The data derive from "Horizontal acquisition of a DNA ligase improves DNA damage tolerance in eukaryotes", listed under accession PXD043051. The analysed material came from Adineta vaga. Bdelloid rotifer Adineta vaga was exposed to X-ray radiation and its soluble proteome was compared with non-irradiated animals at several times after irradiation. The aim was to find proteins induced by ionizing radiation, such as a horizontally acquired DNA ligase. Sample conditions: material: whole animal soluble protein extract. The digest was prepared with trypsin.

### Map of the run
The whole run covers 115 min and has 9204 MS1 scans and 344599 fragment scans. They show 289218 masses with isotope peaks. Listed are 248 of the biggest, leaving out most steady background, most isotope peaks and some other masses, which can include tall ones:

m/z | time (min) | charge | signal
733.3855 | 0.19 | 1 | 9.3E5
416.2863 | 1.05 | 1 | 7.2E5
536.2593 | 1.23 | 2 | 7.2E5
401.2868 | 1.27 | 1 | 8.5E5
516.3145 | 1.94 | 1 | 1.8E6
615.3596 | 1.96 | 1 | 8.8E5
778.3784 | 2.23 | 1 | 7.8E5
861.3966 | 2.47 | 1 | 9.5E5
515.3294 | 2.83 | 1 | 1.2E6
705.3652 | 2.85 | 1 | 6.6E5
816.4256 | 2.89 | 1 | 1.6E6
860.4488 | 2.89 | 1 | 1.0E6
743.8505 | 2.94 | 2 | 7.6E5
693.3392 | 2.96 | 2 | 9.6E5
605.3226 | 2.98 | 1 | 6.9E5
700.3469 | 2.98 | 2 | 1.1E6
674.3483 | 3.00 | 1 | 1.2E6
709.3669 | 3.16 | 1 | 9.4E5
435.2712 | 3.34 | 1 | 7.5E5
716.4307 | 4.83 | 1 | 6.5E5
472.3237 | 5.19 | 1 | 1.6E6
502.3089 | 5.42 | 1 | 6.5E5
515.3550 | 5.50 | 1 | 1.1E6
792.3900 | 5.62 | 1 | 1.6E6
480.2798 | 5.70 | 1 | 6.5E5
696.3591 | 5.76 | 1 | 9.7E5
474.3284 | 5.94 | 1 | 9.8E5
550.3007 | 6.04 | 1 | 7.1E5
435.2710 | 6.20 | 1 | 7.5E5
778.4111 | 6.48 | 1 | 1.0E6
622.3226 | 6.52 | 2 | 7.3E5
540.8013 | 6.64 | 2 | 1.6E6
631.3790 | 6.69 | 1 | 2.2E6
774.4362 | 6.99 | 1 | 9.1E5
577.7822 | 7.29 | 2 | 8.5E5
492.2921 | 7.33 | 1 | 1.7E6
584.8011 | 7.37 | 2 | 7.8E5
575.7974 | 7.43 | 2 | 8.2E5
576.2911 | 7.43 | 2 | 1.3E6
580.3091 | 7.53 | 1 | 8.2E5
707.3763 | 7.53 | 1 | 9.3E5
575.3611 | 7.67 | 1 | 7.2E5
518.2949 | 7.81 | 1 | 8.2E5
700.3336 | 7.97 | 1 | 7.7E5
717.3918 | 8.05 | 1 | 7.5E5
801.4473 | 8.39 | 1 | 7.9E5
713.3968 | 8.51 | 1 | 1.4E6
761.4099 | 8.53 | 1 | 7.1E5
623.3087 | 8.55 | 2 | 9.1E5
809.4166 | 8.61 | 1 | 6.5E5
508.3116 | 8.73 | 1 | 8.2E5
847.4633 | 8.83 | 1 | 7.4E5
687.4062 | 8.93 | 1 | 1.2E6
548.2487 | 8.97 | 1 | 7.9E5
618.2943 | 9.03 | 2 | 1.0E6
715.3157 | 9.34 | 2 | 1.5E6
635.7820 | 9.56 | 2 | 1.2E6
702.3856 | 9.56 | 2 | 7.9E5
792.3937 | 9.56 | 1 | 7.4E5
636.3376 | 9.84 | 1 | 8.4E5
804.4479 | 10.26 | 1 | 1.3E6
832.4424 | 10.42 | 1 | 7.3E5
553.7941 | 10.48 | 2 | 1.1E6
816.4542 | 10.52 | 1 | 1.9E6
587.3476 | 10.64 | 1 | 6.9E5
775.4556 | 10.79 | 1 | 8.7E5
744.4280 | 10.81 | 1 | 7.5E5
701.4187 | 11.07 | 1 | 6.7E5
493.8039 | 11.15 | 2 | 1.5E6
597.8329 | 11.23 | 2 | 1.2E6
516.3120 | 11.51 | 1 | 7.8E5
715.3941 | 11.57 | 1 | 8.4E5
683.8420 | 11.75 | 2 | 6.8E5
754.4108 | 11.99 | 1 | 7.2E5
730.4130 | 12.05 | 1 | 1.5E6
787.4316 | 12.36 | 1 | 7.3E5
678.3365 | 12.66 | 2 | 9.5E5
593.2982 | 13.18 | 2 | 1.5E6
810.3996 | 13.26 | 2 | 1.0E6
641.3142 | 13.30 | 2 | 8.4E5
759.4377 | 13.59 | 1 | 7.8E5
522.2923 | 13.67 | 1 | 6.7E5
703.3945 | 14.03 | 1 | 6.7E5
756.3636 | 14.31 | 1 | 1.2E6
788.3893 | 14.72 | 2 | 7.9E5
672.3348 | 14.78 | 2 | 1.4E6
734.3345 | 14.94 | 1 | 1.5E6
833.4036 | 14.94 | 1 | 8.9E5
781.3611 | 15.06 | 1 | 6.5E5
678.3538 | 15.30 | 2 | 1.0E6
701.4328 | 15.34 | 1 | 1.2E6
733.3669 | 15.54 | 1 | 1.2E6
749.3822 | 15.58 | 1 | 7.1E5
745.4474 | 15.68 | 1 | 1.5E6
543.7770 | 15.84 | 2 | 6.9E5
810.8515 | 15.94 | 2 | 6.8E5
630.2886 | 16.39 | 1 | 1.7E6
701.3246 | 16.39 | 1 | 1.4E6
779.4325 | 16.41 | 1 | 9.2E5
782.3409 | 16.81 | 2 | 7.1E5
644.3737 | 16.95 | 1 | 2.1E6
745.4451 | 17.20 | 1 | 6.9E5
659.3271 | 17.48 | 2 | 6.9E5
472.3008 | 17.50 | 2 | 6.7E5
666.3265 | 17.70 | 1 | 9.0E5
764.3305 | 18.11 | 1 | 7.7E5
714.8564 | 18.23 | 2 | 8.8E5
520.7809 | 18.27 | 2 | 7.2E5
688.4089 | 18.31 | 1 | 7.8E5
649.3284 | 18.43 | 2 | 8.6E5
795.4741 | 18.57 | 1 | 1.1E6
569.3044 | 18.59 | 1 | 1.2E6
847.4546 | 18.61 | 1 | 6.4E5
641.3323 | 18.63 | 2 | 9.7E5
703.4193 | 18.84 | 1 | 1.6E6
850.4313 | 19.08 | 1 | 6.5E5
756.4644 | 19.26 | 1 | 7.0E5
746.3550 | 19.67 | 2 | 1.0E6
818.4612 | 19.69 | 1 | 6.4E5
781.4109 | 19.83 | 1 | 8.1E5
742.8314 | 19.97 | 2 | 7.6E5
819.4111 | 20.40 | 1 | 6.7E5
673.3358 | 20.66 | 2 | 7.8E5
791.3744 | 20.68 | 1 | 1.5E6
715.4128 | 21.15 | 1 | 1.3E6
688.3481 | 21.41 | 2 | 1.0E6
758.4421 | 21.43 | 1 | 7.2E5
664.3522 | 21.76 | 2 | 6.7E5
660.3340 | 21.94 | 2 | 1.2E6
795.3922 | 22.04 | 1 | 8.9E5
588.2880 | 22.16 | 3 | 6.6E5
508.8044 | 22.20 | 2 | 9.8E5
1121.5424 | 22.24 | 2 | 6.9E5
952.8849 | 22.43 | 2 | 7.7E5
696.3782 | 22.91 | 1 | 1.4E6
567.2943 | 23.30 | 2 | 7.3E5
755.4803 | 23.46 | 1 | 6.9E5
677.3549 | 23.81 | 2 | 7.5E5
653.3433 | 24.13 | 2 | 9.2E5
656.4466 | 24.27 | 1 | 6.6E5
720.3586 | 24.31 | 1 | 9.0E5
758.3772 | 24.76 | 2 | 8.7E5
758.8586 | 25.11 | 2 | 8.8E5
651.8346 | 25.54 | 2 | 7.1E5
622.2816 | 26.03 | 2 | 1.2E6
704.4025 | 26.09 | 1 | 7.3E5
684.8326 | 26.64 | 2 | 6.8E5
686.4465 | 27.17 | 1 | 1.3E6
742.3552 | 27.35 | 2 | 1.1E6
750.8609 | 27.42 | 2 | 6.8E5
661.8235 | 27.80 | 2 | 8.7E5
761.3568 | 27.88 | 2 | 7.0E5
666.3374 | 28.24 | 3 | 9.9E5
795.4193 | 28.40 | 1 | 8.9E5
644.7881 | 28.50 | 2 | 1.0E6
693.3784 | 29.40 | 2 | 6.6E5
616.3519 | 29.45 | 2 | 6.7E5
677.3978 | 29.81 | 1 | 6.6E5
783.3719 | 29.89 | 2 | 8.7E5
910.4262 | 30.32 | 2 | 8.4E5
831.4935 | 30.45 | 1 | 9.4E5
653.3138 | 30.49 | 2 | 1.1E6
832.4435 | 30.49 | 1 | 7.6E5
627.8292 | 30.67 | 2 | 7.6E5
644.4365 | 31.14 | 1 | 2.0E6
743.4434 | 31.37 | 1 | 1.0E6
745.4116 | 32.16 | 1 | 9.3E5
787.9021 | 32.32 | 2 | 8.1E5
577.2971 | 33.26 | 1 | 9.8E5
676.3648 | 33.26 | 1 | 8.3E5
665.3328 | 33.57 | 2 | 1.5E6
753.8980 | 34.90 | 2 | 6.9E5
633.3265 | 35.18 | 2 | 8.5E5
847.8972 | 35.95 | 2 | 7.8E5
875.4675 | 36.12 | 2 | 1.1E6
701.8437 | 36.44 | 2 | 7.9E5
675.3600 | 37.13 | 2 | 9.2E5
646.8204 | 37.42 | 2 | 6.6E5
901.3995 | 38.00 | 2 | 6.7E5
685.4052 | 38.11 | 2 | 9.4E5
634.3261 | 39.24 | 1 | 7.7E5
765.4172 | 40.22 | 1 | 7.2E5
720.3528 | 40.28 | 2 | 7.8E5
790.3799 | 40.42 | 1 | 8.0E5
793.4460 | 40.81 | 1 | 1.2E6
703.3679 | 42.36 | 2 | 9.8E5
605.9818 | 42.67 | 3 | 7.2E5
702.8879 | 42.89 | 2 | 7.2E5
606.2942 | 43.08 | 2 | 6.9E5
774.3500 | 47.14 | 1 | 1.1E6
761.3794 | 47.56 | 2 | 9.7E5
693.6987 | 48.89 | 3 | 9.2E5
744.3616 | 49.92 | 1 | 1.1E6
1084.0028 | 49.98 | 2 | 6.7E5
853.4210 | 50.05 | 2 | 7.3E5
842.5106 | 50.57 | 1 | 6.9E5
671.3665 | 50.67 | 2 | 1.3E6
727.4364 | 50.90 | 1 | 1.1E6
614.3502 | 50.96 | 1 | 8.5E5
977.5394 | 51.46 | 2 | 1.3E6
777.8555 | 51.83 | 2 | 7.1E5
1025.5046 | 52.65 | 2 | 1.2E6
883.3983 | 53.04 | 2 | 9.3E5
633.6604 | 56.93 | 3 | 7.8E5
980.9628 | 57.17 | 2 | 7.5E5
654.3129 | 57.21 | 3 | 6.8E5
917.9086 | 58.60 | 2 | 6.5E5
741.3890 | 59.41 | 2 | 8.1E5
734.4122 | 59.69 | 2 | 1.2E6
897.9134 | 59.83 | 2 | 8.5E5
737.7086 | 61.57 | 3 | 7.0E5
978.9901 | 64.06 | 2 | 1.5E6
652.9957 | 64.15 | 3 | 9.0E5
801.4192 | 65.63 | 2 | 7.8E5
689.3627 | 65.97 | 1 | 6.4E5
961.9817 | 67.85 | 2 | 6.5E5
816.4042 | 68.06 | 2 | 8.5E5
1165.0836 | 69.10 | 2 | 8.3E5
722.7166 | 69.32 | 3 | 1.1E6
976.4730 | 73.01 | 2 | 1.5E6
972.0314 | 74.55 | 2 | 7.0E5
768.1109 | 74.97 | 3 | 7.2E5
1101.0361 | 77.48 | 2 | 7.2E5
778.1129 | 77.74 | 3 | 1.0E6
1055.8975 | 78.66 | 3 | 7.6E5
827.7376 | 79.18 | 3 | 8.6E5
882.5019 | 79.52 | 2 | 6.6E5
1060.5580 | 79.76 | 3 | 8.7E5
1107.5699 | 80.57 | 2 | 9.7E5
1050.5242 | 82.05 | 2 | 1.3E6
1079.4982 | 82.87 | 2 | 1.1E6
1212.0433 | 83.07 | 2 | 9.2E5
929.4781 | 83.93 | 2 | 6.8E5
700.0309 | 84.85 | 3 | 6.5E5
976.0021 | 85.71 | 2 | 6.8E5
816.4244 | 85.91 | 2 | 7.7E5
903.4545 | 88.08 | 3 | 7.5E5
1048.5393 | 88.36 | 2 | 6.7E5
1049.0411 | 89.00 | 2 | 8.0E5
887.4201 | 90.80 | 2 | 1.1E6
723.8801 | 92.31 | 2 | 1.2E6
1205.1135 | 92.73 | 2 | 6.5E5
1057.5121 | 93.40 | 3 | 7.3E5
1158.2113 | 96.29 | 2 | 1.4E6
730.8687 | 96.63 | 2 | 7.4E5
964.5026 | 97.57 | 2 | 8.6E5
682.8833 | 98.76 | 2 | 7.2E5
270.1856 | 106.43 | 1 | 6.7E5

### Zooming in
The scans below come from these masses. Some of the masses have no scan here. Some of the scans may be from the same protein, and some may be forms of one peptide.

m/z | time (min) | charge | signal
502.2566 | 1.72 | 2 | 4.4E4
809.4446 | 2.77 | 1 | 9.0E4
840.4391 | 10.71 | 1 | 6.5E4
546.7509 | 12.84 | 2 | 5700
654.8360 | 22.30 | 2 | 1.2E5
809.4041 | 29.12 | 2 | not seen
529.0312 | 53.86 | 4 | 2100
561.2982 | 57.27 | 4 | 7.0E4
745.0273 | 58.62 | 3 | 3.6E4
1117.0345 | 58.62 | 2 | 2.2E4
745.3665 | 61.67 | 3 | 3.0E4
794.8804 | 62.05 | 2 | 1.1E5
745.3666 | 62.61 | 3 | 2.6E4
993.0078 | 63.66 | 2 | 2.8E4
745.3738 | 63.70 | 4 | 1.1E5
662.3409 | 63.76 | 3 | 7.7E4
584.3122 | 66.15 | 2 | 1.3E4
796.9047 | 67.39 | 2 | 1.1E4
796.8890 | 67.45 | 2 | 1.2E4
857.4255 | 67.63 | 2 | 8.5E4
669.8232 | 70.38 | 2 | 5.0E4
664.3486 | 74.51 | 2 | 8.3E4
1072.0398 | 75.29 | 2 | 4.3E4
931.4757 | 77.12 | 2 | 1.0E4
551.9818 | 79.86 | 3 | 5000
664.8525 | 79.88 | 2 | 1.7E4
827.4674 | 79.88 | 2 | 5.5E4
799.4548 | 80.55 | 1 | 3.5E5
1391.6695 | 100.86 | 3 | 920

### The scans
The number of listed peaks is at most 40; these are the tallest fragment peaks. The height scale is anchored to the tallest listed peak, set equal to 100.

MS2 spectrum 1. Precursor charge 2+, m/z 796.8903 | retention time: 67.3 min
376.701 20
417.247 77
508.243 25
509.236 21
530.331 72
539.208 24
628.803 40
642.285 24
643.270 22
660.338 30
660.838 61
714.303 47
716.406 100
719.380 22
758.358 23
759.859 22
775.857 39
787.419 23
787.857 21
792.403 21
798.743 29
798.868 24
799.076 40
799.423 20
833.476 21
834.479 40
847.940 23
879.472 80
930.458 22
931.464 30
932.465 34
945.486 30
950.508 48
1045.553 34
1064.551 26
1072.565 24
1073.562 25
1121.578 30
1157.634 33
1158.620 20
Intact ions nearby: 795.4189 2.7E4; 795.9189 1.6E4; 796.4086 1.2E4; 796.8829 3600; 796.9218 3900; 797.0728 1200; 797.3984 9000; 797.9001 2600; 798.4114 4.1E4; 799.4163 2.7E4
Assignment: LDENGNAYWLELR
Match confidence: almost certain, 99%
Labelled peaks: 716.406 is y5; 879.472 is y6; 417.247 is y3; 530.331 is y4; 950.508 is y7; 714.303 is b7; 1121.578 is y9; 1064.551 is y8; 643.270 is b6

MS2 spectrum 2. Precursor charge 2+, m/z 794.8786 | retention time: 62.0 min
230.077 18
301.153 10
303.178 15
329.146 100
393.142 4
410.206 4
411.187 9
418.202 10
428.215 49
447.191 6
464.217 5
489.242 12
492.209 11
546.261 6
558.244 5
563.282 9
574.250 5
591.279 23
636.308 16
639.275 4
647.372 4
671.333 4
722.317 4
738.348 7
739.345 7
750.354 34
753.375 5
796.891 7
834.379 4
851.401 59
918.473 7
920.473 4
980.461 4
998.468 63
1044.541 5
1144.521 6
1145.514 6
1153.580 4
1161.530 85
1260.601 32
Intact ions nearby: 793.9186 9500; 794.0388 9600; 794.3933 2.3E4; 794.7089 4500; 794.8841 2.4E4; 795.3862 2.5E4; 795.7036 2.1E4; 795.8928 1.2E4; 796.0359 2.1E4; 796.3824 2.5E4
Assignment: NDVIYFSNFADQR
Match confidence: almost certain, 99%
Labelled peaks: 329.146 is b3; 750.354 is y6; 1260.601 is y10; 230.077 is b2; 636.308 is y5; 303.178 is y2; 489.242 is y4; 301.153 is a3; 418.202 is y3; 671.333 is y11-H2O^2

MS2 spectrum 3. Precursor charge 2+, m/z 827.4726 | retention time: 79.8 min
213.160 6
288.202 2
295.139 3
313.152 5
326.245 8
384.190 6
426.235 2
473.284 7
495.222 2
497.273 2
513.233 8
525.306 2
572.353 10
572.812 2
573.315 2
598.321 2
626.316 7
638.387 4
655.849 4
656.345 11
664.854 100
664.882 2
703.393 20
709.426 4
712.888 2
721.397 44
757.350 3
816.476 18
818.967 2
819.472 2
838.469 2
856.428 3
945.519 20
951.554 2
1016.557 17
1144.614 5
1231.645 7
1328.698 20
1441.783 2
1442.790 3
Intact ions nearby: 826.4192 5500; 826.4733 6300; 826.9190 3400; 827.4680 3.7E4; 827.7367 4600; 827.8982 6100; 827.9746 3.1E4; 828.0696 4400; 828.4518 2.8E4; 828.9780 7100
Assignment: IVLPSQAEIMVNALR
Match confidence: almost certain, 99%
Labelled peaks: 664.854 is y12^2; 721.397 is y13^2; 1328.698 is y12; 945.519 is y8; 703.393 is y6; 816.476 is y7; 1016.557 is y9; 656.345 is y12-NH3^2; 572.353 is y5; 513.233 is internal PSQAE; 326.245 is b3; 626.316 is internal PSQAEI; 473.284 is y4; 1231.645 is y11; 384.190 is internal PSQA; 213.160 is b2; 1144.614 is y10; 313.152 is internal PSQ; 709.426 is b7; 638.387 is b6; 655.849 is y12-H2O^2; 295.139 is internal PSQ-H2O; 1442.790 is y13 M+1; 819.472 is prec-NH3^2 M+1; 951.554 is b9; 573.315 is y10^2 M+1; 288.202 is y2; 1441.783 is y13; 818.967 is prec-NH3^2; 838.469 is b8; 426.235 is internal LPSQ; 572.812 is y10^2; 712.888 is y13-NH3^2

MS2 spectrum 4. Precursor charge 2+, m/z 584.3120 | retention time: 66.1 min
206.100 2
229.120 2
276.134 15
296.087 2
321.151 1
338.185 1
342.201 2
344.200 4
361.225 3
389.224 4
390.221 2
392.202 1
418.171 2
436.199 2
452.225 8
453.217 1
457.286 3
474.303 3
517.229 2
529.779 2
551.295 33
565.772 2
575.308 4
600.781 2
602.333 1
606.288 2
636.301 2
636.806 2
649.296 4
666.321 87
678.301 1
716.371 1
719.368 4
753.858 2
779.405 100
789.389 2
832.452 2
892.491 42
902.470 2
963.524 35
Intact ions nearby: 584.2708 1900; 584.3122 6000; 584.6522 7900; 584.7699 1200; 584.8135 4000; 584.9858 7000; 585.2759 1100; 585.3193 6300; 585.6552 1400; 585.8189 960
Assignment: GFALLDVNYR
Match confidence: almost certain, 99%
Labelled peaks: 779.405 is y6; 666.321 is y5; 892.491 is y7; 963.524 is y8; 551.295 is y4; 276.134 is b3; 452.225 is y3; 389.224 is b4; 575.308 is prec-H2O^2; 649.296 is y5-NH3; 361.225 is a4; 342.201 is internal LLD; 229.120 is internal LD; 338.185 is y2; 321.151 is y2-NH3

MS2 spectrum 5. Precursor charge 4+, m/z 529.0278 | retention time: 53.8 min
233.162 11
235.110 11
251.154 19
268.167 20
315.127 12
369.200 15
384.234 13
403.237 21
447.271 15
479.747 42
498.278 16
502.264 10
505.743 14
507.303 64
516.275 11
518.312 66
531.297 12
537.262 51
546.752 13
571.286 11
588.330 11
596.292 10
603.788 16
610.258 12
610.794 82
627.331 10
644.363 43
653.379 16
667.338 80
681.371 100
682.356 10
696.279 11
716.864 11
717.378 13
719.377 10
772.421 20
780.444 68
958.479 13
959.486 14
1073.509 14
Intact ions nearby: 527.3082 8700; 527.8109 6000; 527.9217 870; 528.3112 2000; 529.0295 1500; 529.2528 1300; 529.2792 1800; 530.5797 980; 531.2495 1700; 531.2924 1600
Assignment: HLPVAYVLFDGEQHGFRK
Match confidence: almost certain, 99%
Labelled peaks: 681.371 is b6; 610.794 is y10^2; 667.338 is y11^2; 780.444 is b7; 518.312 is b5; 507.303 is y4; 537.262 is y9^2; 644.363 is y5; 479.747 is y8^2; 268.167 is internal PVA; 772.421 is y6; 251.154 is b2; 653.379 is a6; 447.271 is b4; 1073.509 is y9; 959.486 is y8 M+1; 958.479 is y8; 315.127 is internal GEQ; 716.864 is y12^2; 235.110 is internal AY; 627.331 is y5-NH3

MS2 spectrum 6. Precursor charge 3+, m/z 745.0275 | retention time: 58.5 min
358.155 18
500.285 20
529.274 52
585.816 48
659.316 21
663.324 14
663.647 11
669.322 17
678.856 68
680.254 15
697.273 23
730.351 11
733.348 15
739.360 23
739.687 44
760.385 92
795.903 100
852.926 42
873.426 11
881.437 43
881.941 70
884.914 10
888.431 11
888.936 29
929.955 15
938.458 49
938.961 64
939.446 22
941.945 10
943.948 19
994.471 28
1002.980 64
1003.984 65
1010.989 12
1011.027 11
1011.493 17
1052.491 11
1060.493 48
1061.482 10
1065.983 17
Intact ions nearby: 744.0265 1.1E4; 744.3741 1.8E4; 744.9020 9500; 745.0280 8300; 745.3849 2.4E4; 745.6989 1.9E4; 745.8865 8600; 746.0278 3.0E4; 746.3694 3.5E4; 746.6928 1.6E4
Assignment: LDENGNAYWLELRPSENGR
Match confidence: almost certain, 99%
Labelled peaks: 795.903 is y13^2; 760.385 is y12^2; 881.941 is y15^2 M+1; 678.856 is y11^2; 1002.980 is y17^2; 938.961 is y16^2 M+1; 529.274 is y9^2; 938.458 is y16^2; 1060.493 is y18^2; 585.816 is y10^2; 881.437 is y15^2; 852.926 is y14^2; 994.471 is y17-NH3^2; 697.273 is b7-NH3; 659.316 is y6

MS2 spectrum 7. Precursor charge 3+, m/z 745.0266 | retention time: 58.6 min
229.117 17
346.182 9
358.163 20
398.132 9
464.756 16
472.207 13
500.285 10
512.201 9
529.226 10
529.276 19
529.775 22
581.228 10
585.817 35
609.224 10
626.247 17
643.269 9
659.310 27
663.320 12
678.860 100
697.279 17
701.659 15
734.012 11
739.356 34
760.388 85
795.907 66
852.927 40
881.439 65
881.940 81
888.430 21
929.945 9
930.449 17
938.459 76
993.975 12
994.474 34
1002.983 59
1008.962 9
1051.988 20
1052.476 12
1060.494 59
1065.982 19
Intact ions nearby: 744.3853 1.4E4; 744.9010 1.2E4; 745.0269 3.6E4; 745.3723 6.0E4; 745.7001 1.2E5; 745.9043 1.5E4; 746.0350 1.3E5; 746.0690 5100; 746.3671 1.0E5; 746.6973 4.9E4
The same precursor as scan 6 and at about the same time. Shared peaks include that scan's y11^2, y12^2, y13^2, y14^2, y15^2, y16^2, y17^2 and y18^2.
Assignment: LDENGNAYWLELRPSENGR
Match confidence: almost certain, 99%
Labelled peaks: 678.860 is y11^2; 760.388 is y12^2; 881.940 is y15^2 M+1; 938.459 is y16^2; 795.907 is y13^2; 881.439 is y15^2; 1002.983 is y17^2; 1060.494 is y18^2; 852.927 is y14^2; 585.817 is y10^2; 739.356 is prec-NH3^3; 994.474 is y17-NH3^2; 659.310 is y6; 529.775 is y9^2 M+1; 1051.988 is y18-NH3^2; 358.163 is b3; 529.276 is y9^2; 697.279 is b7-NH3; 626.247 is b6-NH3; 229.117 is b2; 930.449 is y16-NH3^2 M+1; 464.756 is y8^2; 472.207 is b4; 993.975 is y17-H2O^2; 529.226 is b5; 346.182 is y3; 512.201 is b5-NH3; 643.269 is b6; 929.945 is y16-NH3^2

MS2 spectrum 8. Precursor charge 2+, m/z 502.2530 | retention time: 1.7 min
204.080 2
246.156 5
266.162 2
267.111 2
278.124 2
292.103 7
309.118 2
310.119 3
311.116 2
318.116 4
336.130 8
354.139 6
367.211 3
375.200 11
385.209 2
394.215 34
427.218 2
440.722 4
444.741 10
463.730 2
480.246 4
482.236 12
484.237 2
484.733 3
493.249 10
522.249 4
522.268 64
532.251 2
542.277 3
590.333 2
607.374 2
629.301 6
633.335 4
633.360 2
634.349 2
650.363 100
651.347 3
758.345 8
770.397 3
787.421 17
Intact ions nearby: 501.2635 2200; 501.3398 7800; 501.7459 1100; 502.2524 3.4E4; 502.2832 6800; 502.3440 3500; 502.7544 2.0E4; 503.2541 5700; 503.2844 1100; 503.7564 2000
Assignment: DTHKFEAR
Match confidence: almost certain, 99%
Labelled peaks: 650.363 is y5; 522.268 is y4; 394.215 is y6^2; 787.421 is y6; 482.236 is b4; 375.200 is y3; 493.249 is prec-H2O^2; 444.741 is y7^2; 758.345 is b6; 336.130 is b3-H2O; 354.139 is b3; 629.301 is b5; 246.156 is y2; 633.335 is y5-NH3; 770.397 is y6-NH3; 367.211 is internal THK; 266.162 is internal HK; 385.209 is y6-H2O^2

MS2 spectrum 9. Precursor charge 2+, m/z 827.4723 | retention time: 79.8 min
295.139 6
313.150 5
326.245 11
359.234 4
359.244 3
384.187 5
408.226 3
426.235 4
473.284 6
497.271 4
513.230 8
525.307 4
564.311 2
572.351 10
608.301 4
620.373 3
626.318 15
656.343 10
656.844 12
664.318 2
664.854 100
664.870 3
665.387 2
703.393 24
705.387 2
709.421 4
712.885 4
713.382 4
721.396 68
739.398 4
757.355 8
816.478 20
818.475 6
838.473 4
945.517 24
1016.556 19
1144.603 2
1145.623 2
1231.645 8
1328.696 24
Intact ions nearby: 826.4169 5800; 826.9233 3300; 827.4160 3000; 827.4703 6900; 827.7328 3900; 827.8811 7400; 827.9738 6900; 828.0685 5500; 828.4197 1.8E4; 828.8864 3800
The same precursor as scan 3 and at about the same time. The peaks in common include that scan's y6, y7, y8, y9, y11, y12, y12^2 and y13^2.
Assignment: IVLPSQAEIMVNALR
Match confidence: almost certain, 99%
Labelled peaks: 664.854 is y12^2; 721.396 is y13^2; 1328.696 is y12; 703.393 is y6; 945.517 is y8; 816.478 is y7; 1016.556 is y9; 626.318 is internal PSQAEI; 656.844 is y12-NH3^2 M+1; 326.245 is b3; 572.351 is y5; 656.343 is y12-NH3^2; 1231.645 is y11; 513.230 is internal PSQAE; 818.475 is prec-H2O^2; 473.284 is y4; 295.139 is internal PSQ-H2O; 313.150 is internal PSQ; 384.187 is internal PSQA; 713.382 is y13-NH3^2 M+1; 709.421 is b7; 712.885 is y13-NH3^2; 426.235 is internal LPSQ; 838.473 is b8; 620.373 is b6-H2O; 359.244 is y3

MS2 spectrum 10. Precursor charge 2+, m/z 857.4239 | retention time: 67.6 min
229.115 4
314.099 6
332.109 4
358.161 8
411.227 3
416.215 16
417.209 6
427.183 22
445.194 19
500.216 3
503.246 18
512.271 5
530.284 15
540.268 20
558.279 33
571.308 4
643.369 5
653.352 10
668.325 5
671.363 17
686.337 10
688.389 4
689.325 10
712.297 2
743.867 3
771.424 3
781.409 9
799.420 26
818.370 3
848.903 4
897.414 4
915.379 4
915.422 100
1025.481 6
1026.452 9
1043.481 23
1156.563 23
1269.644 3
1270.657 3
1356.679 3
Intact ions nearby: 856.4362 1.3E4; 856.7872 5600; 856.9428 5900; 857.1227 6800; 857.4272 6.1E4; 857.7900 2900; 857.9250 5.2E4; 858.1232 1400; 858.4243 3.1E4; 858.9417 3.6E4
Assignment: IDESILQPEWSPDGK
Match confidence: almost certain, 99%
Labelled peaks: 915.422 is y8; 558.279 is b5; 799.420 is b7; 1156.563 is y10; 1043.481 is y9; 427.183 is b4-H2O; 540.268 is b5-H2O; 445.194 is b4; 503.246 is y5; 671.363 is b6; 416.215 is y4; 530.284 is a5; 653.352 is b6-H2O; 689.325 is y6; 781.409 is b7-H2O; 1026.452 is y9-NH3; 358.161 is b3; 314.099 is internal DES-H2O; 643.369 is a6; 897.414 is y8-H2O; 848.903 is prec-NH3^2; 332.109 is internal DES; 1269.644 is y11; 1270.657 is y11 M+1; 771.424 is a7; 1356.679 is y12; 500.216 is internal PEWS; 818.370 is y7; 712.297 is internal PEWSPD

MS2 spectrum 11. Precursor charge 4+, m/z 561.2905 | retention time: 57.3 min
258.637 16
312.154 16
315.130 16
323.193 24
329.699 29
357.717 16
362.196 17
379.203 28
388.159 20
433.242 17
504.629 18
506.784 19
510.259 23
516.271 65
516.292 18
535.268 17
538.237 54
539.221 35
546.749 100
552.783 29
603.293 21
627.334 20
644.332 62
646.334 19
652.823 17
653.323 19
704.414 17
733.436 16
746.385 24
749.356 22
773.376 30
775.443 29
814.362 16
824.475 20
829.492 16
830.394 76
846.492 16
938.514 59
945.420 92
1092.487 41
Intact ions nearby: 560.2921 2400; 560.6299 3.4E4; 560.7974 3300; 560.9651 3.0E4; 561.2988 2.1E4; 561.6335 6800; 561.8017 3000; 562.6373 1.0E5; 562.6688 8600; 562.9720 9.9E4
Assignment: EKHLPVAYVLFDGEQHGFR
Match confidence: almost certain, 99%
Labelled peaks: 546.749 is y9^2; 945.420 is y8; 830.394 is y7; 516.271 is y4; 644.332 is y5; 938.514 is b8; 538.237 is y9-NH3^2; 1092.487 is y9; 773.376 is y6; 775.443 is b7; 379.203 is y3; 603.293 is y10^2; 653.323 is y11^2 M+1; 704.414 is b6; 652.823 is y11^2; 433.242 is b11^3; 315.130 is internal GEQ; 258.637 is y4^2

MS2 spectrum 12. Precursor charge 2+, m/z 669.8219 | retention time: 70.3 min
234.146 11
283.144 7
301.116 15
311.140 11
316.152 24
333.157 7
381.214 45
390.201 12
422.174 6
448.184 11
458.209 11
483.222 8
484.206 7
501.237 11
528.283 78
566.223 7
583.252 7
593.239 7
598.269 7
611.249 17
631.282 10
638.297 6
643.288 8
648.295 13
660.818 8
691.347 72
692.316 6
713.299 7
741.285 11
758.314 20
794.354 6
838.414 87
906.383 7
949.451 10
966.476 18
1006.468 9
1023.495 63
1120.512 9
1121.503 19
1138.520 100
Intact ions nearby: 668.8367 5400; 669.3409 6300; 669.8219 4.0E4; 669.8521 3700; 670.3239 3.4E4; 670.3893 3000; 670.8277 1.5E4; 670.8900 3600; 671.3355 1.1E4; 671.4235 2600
Assignment: SLDGQFYFFSK
Match confidence: almost certain, 99%
Labelled peaks: 1138.520 is y9; 838.414 is y6; 528.283 is y4; 691.347 is y5; 1023.495 is y8; 381.214 is y3; 316.152 is b3; 1121.503 is y9-NH3; 966.476 is y7; 301.116 is internal DGQ; 648.295 is b6; 501.237 is b5; 458.209 is internal FYF; 234.146 is y2; 311.140 is internal FY; 448.184 is internal DGQF; 949.451 is y7-NH3; 1006.468 is y8-NH3; 1120.512 is y9-H2O; 483.222 is b5-H2O; 660.818 is prec-H2O^2; 333.157 is internal GQF; 283.144 is internal FY-CO; 484.206 is b5-NH3

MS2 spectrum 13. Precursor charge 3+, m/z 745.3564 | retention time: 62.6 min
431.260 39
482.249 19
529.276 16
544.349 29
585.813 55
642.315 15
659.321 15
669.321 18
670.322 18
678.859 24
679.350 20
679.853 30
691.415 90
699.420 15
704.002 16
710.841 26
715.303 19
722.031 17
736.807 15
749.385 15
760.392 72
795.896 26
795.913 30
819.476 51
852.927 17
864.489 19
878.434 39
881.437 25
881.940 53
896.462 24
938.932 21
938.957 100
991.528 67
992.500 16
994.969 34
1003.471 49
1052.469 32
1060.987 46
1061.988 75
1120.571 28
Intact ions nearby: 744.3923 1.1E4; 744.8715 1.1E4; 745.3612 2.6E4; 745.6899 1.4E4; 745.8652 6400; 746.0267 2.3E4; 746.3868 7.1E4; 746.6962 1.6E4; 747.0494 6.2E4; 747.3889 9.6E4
Compared with scan 6, this peptide measures about 0.99 Da heavier. The peaks in common include that scan's y6, y9^2, y10^2, y11^2, y12^2, y13^2, y14^2 and y15^2. Moved by the same mass, divided by the ion's charge: that scan's y16^2 to 938.957, y17^2 to 1003.471, y18^2 to 1060.987.
Assignment: LDEN[Deamidated]GNAYWLELRPSENGR
Match confidence: highly likely, 90%
Labelled peaks: 938.957 is y16^2; 760.392 is y12^2; 585.813 is y10^2; 1003.471 is y17^2; 1060.987 is y18^2; 994.969 is y17-NH3^2; 1052.469 is y18-NH3^2; 795.913 is y13^2; 881.437 is y15^2; 678.859 is y11^2; 715.303 is b7; 669.321 is y17^3; 852.927 is y14^2; 529.276 is y9^2; 659.321 is y6

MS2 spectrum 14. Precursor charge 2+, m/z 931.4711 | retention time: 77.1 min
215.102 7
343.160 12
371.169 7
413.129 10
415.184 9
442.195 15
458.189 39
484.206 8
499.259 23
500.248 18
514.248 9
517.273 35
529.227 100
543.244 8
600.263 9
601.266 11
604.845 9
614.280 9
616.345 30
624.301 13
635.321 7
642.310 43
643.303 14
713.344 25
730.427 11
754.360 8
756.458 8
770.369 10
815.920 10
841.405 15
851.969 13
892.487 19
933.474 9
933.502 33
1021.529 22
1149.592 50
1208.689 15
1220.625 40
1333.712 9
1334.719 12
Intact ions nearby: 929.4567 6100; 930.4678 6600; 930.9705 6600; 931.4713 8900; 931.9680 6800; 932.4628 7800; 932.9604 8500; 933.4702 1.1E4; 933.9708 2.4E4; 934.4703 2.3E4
Assignment: DVQDAIAGAEYLVQQNK
Match confidence: almost certain, 99%
Labelled peaks: 529.227 is b5; 1149.592 is y10; 642.310 is b6; 1220.625 is y11; 458.189 is b4; 517.273 is y4; 616.345 is y5; 713.344 is b7; 499.259 is y4-H2O; 1021.529 is y8; 892.487 is y7; 500.248 is y4-NH3; 841.405 is b9; 624.301 is b6-H2O; 1334.719 is y12 M+1; 343.160 is b3; 770.369 is b8; 815.920 is y15-NH3^2; 1333.712 is y12; 371.169 is internal QQN; 215.102 is b2

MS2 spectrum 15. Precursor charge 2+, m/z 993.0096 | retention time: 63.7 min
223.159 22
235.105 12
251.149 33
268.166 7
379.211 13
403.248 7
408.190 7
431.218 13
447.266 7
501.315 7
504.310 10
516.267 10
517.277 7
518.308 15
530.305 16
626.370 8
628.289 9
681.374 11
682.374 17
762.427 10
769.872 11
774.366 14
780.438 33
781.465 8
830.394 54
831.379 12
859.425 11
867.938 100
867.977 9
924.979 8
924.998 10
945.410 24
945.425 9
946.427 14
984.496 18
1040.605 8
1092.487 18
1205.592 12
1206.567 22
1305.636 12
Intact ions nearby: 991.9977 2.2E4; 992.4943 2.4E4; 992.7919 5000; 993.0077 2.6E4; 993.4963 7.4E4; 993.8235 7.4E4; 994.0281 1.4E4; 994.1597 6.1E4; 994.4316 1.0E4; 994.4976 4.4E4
Against scan 5, this peptide measures about 128.08 Da lighter. The peaks in common include scan 5's b2, b4, b5, b6 and b7. Shifted by that mass: scan 5's y8 to 830.394 (y7 here).
Assignment: HLPVAYVLFDGEQHGFR
Match confidence: almost certain, 99%
Labelled peaks: 867.938 is y15^2; 830.394 is y7; 780.438 is b7; 251.149 is b2; 945.410 is y8; 223.159 is a2; 1092.487 is y9; 984.496 is prec-NH3^2; 518.308 is b5; 379.211 is y3; 1205.592 is y10; 859.425 is y15-NH3^2; 769.872 is y13^2; 681.374 is b6; 762.427 is b7-H2O; 516.267 is y4; 1040.605 is b9; 268.166 is internal PVA; 447.266 is b4

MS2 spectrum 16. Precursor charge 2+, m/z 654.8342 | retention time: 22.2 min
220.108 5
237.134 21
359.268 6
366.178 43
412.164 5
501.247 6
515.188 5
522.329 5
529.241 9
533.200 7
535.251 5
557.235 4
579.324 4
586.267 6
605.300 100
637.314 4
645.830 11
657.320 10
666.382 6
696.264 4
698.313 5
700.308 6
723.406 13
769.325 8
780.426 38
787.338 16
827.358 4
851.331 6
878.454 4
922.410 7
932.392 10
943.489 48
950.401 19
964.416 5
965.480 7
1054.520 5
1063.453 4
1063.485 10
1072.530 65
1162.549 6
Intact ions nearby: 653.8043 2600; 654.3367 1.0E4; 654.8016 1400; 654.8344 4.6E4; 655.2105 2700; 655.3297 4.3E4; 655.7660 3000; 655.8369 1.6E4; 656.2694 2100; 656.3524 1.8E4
Assignment: VHEYGGGSYIVK
Match confidence: more likely than not, 65%
Close rivals: VHEYGGGSYLVK, less likely, 35%
These differ only by I and L, which have the same mass.
Labelled peaks (top candidate): 605.300 is y11^2; 1072.530 is y10; 943.489 is y9; 366.178 is b3; 780.426 is y8; 237.134 is b2; 950.401 is b9; 787.338 is b8; 723.406 is y7; 645.830 is prec-H2O^2; 932.392 is b9-H2O; 1063.485 is b10; 529.241 is b4; 769.325 is b8-H2O; 922.410 is a9; 586.267 is b5; 501.247 is a4; 666.382 is y6; 700.308 is b7; 359.268 is y3; 1162.549 is b11; 1054.520 is y10-H2O; 522.329 is y4

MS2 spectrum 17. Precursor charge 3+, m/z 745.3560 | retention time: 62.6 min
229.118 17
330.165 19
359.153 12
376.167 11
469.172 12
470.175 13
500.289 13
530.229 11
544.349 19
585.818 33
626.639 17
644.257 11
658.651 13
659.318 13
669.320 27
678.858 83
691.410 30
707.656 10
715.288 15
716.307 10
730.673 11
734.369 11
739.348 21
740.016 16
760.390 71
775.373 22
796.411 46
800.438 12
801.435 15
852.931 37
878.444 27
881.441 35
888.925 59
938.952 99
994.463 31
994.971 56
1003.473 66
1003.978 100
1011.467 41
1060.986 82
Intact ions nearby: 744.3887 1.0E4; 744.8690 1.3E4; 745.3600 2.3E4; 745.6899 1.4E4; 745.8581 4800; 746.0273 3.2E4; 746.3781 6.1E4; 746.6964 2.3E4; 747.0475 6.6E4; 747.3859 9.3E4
Same precursor as scan 13 and at about the same time. Recurring here: scan 13's y11^2, y12^2, y14^2, y15^2, y16^2, y17^2, y17^3 and y18^2.
Assignment: LDEN[Deamidated]GNAYWLELRPSENGR
Match confidence: almost certain, 99%
Labelled peaks: 1003.978 is y17^2 M+1; 938.952 is y16^2; 678.858 is y11^2; 1060.986 is y18^2; 760.390 is y12^2; 1003.473 is y17^2; 994.971 is y17-NH3^2; 852.931 is y14^2; 881.441 is y15^2; 585.818 is y10^2; 994.463 is y17-H2O^2; 669.320 is y17^3; 739.348 is prec-H2O^3; 330.165 is y6^2; 229.118 is b2; 715.288 is b7; 659.318 is y6; 644.257 is b6

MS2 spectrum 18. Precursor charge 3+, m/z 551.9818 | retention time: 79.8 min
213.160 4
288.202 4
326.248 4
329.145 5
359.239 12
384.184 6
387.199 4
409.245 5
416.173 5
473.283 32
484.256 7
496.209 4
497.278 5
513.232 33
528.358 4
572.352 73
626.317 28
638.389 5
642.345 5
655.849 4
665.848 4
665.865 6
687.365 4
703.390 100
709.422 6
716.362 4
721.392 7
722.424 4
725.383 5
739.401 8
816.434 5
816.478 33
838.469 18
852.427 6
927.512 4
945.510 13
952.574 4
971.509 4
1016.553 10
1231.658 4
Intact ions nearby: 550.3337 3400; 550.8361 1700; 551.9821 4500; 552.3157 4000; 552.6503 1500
The same neutral mass as scan 9, at another charge and at about the same time. Shared peaks include scan 9's y4, y5, y6, y7, y8, y9, y11 and y13^2.
Assignment: IVLPSQAEIMVNALR
Match confidence: almost certain, 99%
Labelled peaks: 703.390 is y6; 572.352 is y5; 816.478 is y7; 513.232 is internal PSQAE; 473.283 is y4; 626.317 is internal PSQAEI; 838.469 is b8; 945.510 is y8; 359.239 is y3; 1016.553 is y9; 721.392 is y13^2; 709.422 is b7; 384.184 is internal PSQA; 329.145 is internal QAE; 638.389 is b6; 288.202 is y2; 927.512 is y8-H2O; 655.849 is y12-H2O^2; 213.160 is b2; 326.248 is b3; 1231.658 is y11

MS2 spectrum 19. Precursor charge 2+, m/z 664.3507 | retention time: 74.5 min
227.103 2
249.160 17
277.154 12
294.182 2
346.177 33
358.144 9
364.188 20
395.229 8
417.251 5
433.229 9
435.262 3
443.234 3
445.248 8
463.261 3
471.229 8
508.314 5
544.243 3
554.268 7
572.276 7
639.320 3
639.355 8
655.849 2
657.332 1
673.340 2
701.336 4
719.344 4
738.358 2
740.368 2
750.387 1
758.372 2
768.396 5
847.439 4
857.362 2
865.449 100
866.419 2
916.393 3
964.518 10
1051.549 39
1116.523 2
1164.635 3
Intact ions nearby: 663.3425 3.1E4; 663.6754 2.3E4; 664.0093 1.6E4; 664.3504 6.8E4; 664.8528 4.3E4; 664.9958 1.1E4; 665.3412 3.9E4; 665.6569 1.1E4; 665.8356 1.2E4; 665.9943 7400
Assignment: YLSVPEMITFK
Match confidence: almost certain, 99%
Labelled peaks: 865.449 is y7; 1051.549 is y9; 346.177 is b3-H2O; 364.188 is b3; 249.160 is a2; 277.154 is b2; 964.518 is y8; 433.229 is y7^2; 358.144 is internal PEM; 395.229 is y3; 471.229 is internal PEMI; 445.248 is b4-H2O; 639.355 is y5; 572.276 is internal PEMIT; 768.396 is y6; 508.314 is y4; 719.344 is internal PEMITF; 847.439 is y7-H2O; 1164.635 is y10; 463.261 is b4; 435.262 is a4; 294.182 is y2; 227.103 is internal PE; 750.387 is y6-H2O

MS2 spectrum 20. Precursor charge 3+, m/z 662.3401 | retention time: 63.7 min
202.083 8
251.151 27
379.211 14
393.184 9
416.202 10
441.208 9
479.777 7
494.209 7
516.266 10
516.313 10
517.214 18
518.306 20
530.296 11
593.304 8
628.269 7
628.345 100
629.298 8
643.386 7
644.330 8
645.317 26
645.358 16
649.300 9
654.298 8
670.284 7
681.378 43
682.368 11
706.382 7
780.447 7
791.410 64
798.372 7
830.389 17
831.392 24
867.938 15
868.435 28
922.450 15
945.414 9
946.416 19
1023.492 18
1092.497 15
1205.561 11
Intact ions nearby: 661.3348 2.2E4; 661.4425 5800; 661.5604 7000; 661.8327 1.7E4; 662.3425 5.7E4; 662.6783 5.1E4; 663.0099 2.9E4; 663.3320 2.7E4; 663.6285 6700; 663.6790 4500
Same neutral mass as scan 15, at another charge and at about the same time. Shared peaks include scan 15's b6, b7, y3, y4, y7, y8, y9 and y15^2.
Assignment: HLPVAYVLFDGEQHGFR
Match confidence: almost certain, 99%
Labelled peaks: 681.378 is b6; 868.435 is y15^2 M+1; 251.151 is b2; 518.306 is b5; 830.389 is y7; 1092.497 is y9; 867.938 is y15^2; 379.211 is y3; 1205.561 is y10; 530.296 is internal PVAYV; 516.266 is y4; 945.414 is y8; 644.330 is y5; 643.386 is internal PVAYVL; 780.447 is b7

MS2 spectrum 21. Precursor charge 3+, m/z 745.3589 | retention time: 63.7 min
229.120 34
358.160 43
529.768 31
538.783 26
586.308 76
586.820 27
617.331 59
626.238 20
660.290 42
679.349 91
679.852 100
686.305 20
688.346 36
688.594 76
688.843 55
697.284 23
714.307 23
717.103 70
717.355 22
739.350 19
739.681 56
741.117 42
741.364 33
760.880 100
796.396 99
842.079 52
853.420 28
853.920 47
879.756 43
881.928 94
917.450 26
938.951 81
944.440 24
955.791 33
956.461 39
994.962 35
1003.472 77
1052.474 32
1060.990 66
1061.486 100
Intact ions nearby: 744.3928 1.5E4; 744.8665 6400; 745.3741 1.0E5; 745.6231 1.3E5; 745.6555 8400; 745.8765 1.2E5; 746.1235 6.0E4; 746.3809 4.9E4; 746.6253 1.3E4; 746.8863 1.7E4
Assignment: LDENGNAYWLELRPSES[Formyl]GR
Match confidence: about even, 45%
Close rivals: LDENGNAYWLELRPS[Formyl]ESGR, about even, 40%; something unlisted, less likely, 15%
The site of the modification is ambiguous.
Labelled peaks (top candidate): 1061.486 is y18^2 M+1; 679.852 is y11^2 M+1; 760.880 is y12^2; 796.396 is y13^2; 881.928 is y15^2; 679.349 is y11^2; 938.951 is y16^2; 1003.472 is y17^2; 586.308 is y10^2; 1060.990 is y18^2; 739.681 is prec-NH3^3; 853.920 is y14^2 M+1; 358.160 is b3; 660.290 is y6; 994.962 is y17-NH3^2; 229.120 is b2; 1052.474 is y18-NH3^2; 529.768 is y9^2; 853.420 is y14^2; 944.440 is b16^2; 697.284 is b7-NH3; 714.307 is b7; 626.238 is b6-NH3; 739.350 is prec-H2O^3

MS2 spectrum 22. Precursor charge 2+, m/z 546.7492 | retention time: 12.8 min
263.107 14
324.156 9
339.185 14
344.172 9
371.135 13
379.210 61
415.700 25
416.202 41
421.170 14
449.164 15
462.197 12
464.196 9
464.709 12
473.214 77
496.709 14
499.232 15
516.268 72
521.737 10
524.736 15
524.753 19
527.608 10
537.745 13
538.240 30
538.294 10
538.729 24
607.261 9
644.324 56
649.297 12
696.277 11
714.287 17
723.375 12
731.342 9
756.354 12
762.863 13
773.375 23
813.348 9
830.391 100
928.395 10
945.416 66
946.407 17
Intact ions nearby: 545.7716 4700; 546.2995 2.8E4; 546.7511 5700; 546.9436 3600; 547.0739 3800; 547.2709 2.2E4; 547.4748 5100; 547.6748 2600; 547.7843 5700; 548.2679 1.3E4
Compared with scan 20, this peptide measures about 892.51 Da lighter. Recurring here: scan 20's y3, y4, y5, y7 and y8.
Assignment: FDGEQHGFR
Match confidence: almost certain, 99%
Labelled peaks: 830.391 is y7; 473.214 is y8^2; 516.268 is y4; 945.416 is y8; 379.210 is y3; 644.324 is y5; 538.240 is prec-NH3^2; 415.700 is y7^2; 773.375 is y6; 714.287 is b6; 449.164 is b4; 421.170 is a4; 263.107 is b2; 537.745 is prec-H2O^2; 756.354 is y6-NH3; 696.277 is b6-H2O; 928.395 is y8-NH3

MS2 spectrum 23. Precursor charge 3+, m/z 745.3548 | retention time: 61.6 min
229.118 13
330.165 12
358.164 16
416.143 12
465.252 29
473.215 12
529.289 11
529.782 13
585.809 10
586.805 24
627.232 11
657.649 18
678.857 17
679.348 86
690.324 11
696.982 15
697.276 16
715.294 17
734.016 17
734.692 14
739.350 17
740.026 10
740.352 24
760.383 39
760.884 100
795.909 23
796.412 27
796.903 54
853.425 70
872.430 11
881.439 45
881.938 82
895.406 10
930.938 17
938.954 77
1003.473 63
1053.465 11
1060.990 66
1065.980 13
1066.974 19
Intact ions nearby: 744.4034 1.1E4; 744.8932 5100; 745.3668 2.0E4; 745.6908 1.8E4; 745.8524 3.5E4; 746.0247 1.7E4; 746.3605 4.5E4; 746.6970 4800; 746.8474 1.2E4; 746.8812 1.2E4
Assignment: LDENGN[Deamidated]AYWLELRPSENGR
Match confidence: about even, 45%
Close rivals: LDENGNAYWLELRPSEN[Deamidated]GR, less likely, 30%; LDEN[Deamidated]GNAYWLELRPSENGR, less likely, 15%
The site of the modification is ambiguous.
Labelled peaks (top candidate): 881.938 is y15^2; 938.954 is y16^2; 853.425 is y14^2; 1060.990 is y18^2; 1003.473 is y17^2; 760.383 is y12^2; 796.412 is y13^2 M+1; 795.909 is y13^2; 739.350 is prec-H2O^3; 678.857 is y11^2; 715.294 is b7; 697.276 is b7-H2O; 358.164 is b3; 229.118 is b2; 416.143 is internal DENG; 330.165 is y6^2; 627.232 is b6-NH3; 585.809 is y10^2

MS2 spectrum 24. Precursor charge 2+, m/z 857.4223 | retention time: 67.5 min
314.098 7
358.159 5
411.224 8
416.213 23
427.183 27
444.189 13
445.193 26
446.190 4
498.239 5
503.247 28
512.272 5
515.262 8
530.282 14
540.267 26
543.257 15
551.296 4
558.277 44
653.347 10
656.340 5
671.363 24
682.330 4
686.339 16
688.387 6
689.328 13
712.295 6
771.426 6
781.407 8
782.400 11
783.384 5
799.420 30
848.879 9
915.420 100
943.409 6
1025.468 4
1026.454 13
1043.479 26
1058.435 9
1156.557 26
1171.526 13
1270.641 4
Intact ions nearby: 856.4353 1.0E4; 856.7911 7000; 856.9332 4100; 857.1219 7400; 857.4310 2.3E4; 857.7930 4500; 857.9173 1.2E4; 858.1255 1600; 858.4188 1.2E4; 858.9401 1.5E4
Same precursor as scan 10 and at about the same time. The peaks in common include that scan's b6, b7, y4, y5, y6, y8, y9 and y10.
Assignment: IDESILQPEWSPDGK
Match confidence: almost certain, 99%
Labelled peaks: 915.420 is y8; 558.277 is b5; 799.420 is b7; 503.247 is y5; 427.183 is b4-H2O; 1043.479 is y9; 1156.557 is y10; 445.193 is b4; 540.267 is b5-H2O; 671.363 is b6; 416.213 is y4; 530.282 is a5; 1026.454 is y9-NH3; 689.328 is y6; 782.400 is b7-NH3; 653.347 is b6-H2O; 781.407 is b7-H2O; 712.295 is internal PEWSPD; 771.426 is a7; 358.159 is b3; 1025.468 is y9-H2O

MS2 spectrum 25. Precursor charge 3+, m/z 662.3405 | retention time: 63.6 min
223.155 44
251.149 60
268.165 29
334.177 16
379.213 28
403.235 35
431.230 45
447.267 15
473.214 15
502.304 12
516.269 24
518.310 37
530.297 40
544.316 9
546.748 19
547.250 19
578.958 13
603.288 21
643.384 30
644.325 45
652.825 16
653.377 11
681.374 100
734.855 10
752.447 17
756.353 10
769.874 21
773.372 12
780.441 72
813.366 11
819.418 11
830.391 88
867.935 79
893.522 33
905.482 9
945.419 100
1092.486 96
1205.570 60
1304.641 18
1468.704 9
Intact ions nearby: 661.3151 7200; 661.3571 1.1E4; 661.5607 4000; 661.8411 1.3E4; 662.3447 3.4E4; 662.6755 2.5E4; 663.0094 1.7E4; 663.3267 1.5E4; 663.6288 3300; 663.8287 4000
The same precursor as scan 20 and at about the same time. Shared peaks include scan 20's y3, y4, y5, y7, y8, y9, y10 and y15^2.
Assignment: HLPVAYVLFDGEQHGFR
Match confidence: almost certain, 99%
Labelled peaks: 681.374 is b6; 945.419 is y8; 1092.486 is y9; 830.391 is y7; 867.935 is y15^2; 780.441 is b7; 1205.570 is y10; 251.149 is b2; 644.325 is y5; 431.230 is internal PVAY; 223.155 is a2; 530.297 is internal PVAYV; 518.310 is b5; 893.522 is b8; 643.384 is internal PVAYVL; 268.165 is internal PVA; 379.213 is y3; 516.269 is y4; 603.288 is y10^2; 769.874 is y13^2; 547.250 is y9^2 M+1; 546.748 is y9^2; 1304.641 is y11; 752.447 is a7; 652.825 is y11^2; 334.177 is internal VAY; 447.267 is b4; 473.214 is y8^2; 578.958 is y15^3; 773.372 is y6; 813.366 is y7-NH3; 653.377 is a6

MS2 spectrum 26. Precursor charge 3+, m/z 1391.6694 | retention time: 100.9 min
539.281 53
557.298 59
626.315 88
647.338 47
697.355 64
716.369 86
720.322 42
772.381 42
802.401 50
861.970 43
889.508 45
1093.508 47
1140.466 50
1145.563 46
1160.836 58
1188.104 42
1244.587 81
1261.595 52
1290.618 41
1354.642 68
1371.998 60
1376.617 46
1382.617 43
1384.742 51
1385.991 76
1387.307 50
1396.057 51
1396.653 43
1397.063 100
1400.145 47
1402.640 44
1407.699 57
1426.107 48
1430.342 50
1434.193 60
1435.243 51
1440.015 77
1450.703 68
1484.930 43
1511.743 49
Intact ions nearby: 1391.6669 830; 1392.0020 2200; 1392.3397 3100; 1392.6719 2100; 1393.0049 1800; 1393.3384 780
Assignment: LTIDGGSAGGYTTLC[Carbamidomethyl]ALTMYDFFSAGASHYGVSDLELLAK
Match confidence: about even, 60%
Close rivals: something unlisted, about even, 40%
Labelled peaks: 626.315 is b7-H2O; 716.369 is y13^2; 1385.991 is prec-NH3^3; 697.355 is b8-H2O; 557.298 is b6; 539.281 is b6-H2O; 1261.595 is y23^2; 1093.508 is b12; 1145.563 is y21^2; 772.381 is b9

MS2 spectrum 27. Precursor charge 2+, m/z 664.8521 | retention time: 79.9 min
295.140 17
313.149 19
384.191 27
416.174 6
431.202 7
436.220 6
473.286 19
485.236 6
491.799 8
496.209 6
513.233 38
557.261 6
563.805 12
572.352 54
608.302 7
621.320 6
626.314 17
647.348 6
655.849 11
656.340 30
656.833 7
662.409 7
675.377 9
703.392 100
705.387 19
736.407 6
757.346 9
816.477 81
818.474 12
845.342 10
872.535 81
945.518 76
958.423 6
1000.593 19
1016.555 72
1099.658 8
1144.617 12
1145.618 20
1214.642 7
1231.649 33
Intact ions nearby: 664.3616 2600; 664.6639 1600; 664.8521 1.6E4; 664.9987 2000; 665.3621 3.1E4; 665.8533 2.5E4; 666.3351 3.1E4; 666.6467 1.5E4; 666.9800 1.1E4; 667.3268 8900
Compared with scan 18, this peptide measures about 325.23 Da lighter. The two peak together, so the shorter may have broken off the longer in the ion source. The peaks in common include scan 18's y4, y5, y6, y7, y8, y9 and y11. Moved by the same mass: scan 18's b6 to 313.149 (b3 here), b7 to 384.191 (b4 here), b8 to 513.233 (b5 here).
Assignment: PSQAEIMVNALR
Match confidence: almost certain, 99%
Labelled peaks: 703.392 is y6; 816.477 is y7; 945.518 is y8; 1016.555 is y9; 572.352 is y5; 513.233 is b5; 1231.649 is y11; 656.340 is prec-NH3^2; 384.191 is b4; 473.286 is y4; 313.149 is b3; 295.140 is b3-H2O; 626.314 is b6; 563.805 is y10-H2O^2; 1144.617 is y10; 655.849 is prec-H2O^2; 608.302 is b6-H2O; 496.209 is b5-NH3; 485.236 is a5

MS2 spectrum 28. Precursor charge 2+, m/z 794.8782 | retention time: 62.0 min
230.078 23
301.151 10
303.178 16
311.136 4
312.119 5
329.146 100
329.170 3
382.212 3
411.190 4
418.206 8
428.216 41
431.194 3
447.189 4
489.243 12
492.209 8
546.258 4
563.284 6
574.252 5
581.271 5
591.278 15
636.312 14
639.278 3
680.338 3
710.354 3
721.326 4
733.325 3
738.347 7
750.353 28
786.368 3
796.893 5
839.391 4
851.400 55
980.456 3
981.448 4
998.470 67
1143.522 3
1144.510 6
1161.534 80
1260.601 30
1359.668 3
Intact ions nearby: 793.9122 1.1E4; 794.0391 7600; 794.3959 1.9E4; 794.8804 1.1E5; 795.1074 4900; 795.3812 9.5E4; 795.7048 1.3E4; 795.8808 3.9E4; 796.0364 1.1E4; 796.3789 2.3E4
The same precursor as scan 2 and at about the same time. Shared peaks include scan 2's b2, b3, y2, y3, y4, y5, y6 and y10.
Assignment: NDVIYFSNFADQR
Match confidence: almost certain, 99%
Labelled peaks: 329.146 is b3; 1260.601 is y10; 750.353 is y6; 230.078 is b2; 303.178 is y2; 636.312 is y5; 489.243 is y4; 301.151 is a3; 418.206 is y3; 312.119 is b3-NH3; 839.391 is b7; 311.136 is b3-H2O; 733.325 is y6-NH3; 1359.668 is y11; 680.338 is y11^2; 786.368 is prec-NH3^2

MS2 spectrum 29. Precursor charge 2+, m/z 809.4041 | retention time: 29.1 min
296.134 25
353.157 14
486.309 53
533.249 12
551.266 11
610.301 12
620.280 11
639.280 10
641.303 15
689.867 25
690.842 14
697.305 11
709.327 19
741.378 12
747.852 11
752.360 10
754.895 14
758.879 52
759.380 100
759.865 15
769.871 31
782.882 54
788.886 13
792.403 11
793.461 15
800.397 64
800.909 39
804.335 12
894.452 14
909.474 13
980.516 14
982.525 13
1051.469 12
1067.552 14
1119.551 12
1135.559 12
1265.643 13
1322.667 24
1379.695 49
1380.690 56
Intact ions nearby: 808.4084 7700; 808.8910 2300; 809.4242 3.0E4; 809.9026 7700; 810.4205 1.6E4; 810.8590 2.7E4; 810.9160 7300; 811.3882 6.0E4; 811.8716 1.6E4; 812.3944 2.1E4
Assignment: THGGPTSATTSAFNLR
Match confidence: highly likely, 90%
Labelled peaks: 800.397 is prec-H2O^2; 1380.690 is y14 M+1; 758.879 is y15^2; 1379.695 is y14; 296.134 is b3; 1322.667 is y13; 709.327 is b8; 1067.552 is y10; 353.157 is b4; 980.516 is y9; 1265.643 is y12; 909.474 is y8; 1051.469 is b12-H2O; 533.249 is b6-H2O; 551.266 is b6; 620.280 is b7-H2O

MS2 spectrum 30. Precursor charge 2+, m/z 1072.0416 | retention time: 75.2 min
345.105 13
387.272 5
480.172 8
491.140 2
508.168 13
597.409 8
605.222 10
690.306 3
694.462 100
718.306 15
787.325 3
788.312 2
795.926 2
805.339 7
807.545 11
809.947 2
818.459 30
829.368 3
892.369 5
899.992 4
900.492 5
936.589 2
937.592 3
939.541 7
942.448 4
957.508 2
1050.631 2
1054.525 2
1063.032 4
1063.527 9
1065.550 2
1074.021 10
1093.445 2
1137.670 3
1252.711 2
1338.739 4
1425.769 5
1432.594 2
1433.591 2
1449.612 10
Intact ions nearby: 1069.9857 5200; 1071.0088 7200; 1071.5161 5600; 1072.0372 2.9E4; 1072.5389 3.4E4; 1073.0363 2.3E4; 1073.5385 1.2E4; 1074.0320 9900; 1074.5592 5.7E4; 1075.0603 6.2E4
Assignment: NDDYPLP[Oxidation]SSTTELPPLLVR
Match confidence: less likely, 30%
Close rivals: NDDYPLSP[Oxidation]STTELPPLLVR, less likely, 5%; something unlisted, more likely than not, 65%
The peaks leave doubt about the order of one residue pair.
Labelled peaks (top candidate): 694.462 is y6; 718.306 is b6; 345.105 is b3; 508.168 is b4; 807.545 is y7; 605.222 is b5; 597.409 is y5; 480.172 is a4; 387.272 is y3; 690.306 is a6; 937.592 is y8 M+1; 936.589 is y8; 491.140 is b4-NH3; 957.508 is y17^2

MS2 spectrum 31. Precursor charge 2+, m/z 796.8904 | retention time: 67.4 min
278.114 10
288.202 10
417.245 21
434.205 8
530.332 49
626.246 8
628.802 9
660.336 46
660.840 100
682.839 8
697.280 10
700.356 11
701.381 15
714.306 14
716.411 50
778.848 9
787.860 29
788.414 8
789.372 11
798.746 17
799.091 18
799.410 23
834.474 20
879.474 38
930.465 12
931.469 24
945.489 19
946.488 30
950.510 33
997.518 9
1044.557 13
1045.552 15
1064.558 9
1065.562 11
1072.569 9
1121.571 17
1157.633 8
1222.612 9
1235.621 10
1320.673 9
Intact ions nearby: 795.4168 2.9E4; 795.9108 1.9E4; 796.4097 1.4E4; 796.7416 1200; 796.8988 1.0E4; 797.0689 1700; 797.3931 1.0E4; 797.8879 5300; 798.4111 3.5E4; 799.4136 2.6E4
The same precursor as scan 1 and at about the same time. Recurring here: scan 1's b7, y3, y4, y5, y6, y7, y8 and y9.
Assignment: LDENGNAYWLELR
Match confidence: almost certain, 99%
Labelled peaks: 716.411 is y5; 530.332 is y4; 879.474 is y6; 950.510 is y7; 417.245 is y3; 1121.571 is y9; 714.306 is b7; 1065.562 is y8 M+1; 697.280 is b7-NH3; 288.202 is y2; 1235.621 is y10; 1064.558 is y8; 626.246 is b6-NH3; 682.839 is y11^2

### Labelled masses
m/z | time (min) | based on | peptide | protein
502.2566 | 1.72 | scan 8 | DTHKFEAR | a variant or close relative of Peptidase S9 prolyl oligopeptidase catalytic domain-containing protein (A0A815AYN9)
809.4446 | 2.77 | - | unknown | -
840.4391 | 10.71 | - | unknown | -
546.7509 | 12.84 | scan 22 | FDGEQHGFR | Peptidase S9 prolyl oligopeptidase catalytic domain-containing protein (A0A815AYN9)
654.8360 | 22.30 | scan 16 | VHEYGGGSYIVK (I or L uncertain) | Peptidase S9 prolyl oligopeptidase catalytic domain-containing protein (A0A815AYN9)
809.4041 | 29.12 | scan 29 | THGGPTSATTSAFNLR | a variant or close relative of Peptidase S9 prolyl oligopeptidase catalytic domain-containing protein (A0A815AYN9)
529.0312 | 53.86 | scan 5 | HLPVAYVLFDGEQHGFRK | Peptidase S9 prolyl oligopeptidase catalytic domain-containing protein (A0A815AYN9)
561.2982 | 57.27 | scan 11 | EKHLPVAYVLFDGEQHGFR | Peptidase S9 prolyl oligopeptidase catalytic domain-containing protein (A0A815AYN9)
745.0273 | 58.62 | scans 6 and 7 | LDENGNAYWLELRPSENGR | a variant or close relative of Peptidase S9 prolyl oligopeptidase catalytic domain-containing protein (A0A815AYN9)
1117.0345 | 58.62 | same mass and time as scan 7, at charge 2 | LDENGNAYWLELRPSENGR | a variant or close relative of Peptidase S9 prolyl oligopeptidase catalytic domain-containing protein (A0A815AYN9)
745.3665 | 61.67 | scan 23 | LDENGN[Deamidated]AYWLELRPSENGR (site uncertain) | a variant or close relative of Peptidase S9 prolyl oligopeptidase catalytic domain-containing protein (A0A815AYN9)
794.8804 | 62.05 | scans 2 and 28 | NDVIYFSNFADQR | a variant or close relative of Peptidase S9 prolyl oligopeptidase catalytic domain-containing protein (A0A815AYN9)
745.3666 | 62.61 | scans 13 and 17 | LDEN[Deamidated]GNAYWLELRPSENGR | a variant or close relative of Peptidase S9 prolyl oligopeptidase catalytic domain-containing protein (A0A815AYN9)
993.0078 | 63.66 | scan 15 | HLPVAYVLFDGEQHGFR | Peptidase S9 prolyl oligopeptidase catalytic domain-containing protein (A0A815AYN9)
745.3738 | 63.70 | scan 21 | LDENGNAYWLELRPSES[Formyl]GR (site uncertain) | Peptidase S9 prolyl oligopeptidase catalytic domain-containing protein (A0A815AYN9)
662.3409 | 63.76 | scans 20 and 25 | HLPVAYVLFDGEQHGFR | Peptidase S9 prolyl oligopeptidase catalytic domain-containing protein (A0A815AYN9)
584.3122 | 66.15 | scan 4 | GFALLDVNYR | Peptidase S9 prolyl oligopeptidase catalytic domain-containing protein (A0A815AYN9)
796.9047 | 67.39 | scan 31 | LDENGNAYWLELR | Peptidase S9 prolyl oligopeptidase catalytic domain-containing protein (A0A815AYN9)
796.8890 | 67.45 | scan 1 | LDENGNAYWLELR | Peptidase S9 prolyl oligopeptidase catalytic domain-containing protein (A0A815AYN9)
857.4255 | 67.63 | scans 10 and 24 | IDESILQPEWSPDGK | Peptidase S9 prolyl oligopeptidase catalytic domain-containing protein (A0A815AYN9)
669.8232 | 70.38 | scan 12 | SLDGQFYFFSK | a variant or close relative of Peptidase S9 prolyl oligopeptidase catalytic domain-containing protein (A0A815AYN9)
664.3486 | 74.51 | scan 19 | YLSVPEMITFK | Peptidase S9 prolyl oligopeptidase catalytic domain-containing protein (A0A815AYN9)
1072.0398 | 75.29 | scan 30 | NDDYPLP[Oxidation]SSTTELPPLLVR (only a guess) | Peptidase S9 prolyl oligopeptidase catalytic domain-containing protein (A0A815AYN9), if the peptide is right
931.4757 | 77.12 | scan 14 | DVQDAIAGAEYLVQQNK | Peptidase S9 prolyl oligopeptidase catalytic domain-containing protein (A0A815AYN9)
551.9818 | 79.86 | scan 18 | IVLPSQAEIMVNALR | Peptidase S9 prolyl oligopeptidase catalytic domain-containing protein (A0A815AYN9)
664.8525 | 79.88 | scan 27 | PSQAEIMVNALR | Peptidase S9 prolyl oligopeptidase catalytic domain-containing protein (A0A815AYN9)
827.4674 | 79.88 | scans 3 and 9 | IVLPSQAEIMVNALR | Peptidase S9 prolyl oligopeptidase catalytic domain-containing protein (A0A815AYN9)
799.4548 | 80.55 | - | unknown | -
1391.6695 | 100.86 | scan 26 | LTIDGGSAGGYTTLC[Carbamidomethyl]ALTMYDFFSAGASHYGVSDLELLAK (uncertain) | Peptidase S9 prolyl oligopeptidase catalytic domain-containing protein (A0A815AYN9), if the peptide is right

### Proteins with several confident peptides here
- Scans 1, 2, 3, 4, 5, 6, 7, 8, 9, 10, 11, 12, 13, 14, 15, 16, 17, 18, 19, 20, 21, 22, 23, 24, 25, 27, 28, 29 and 31: 18 peptides of Peptidase S9 prolyl oligopeptidase catalytic domain-containing protein (EDS130_LOCUS28593, A0A815AYN9, Adineta ricciae) or of its close relatives. Scans 26 and 30 may belong here too.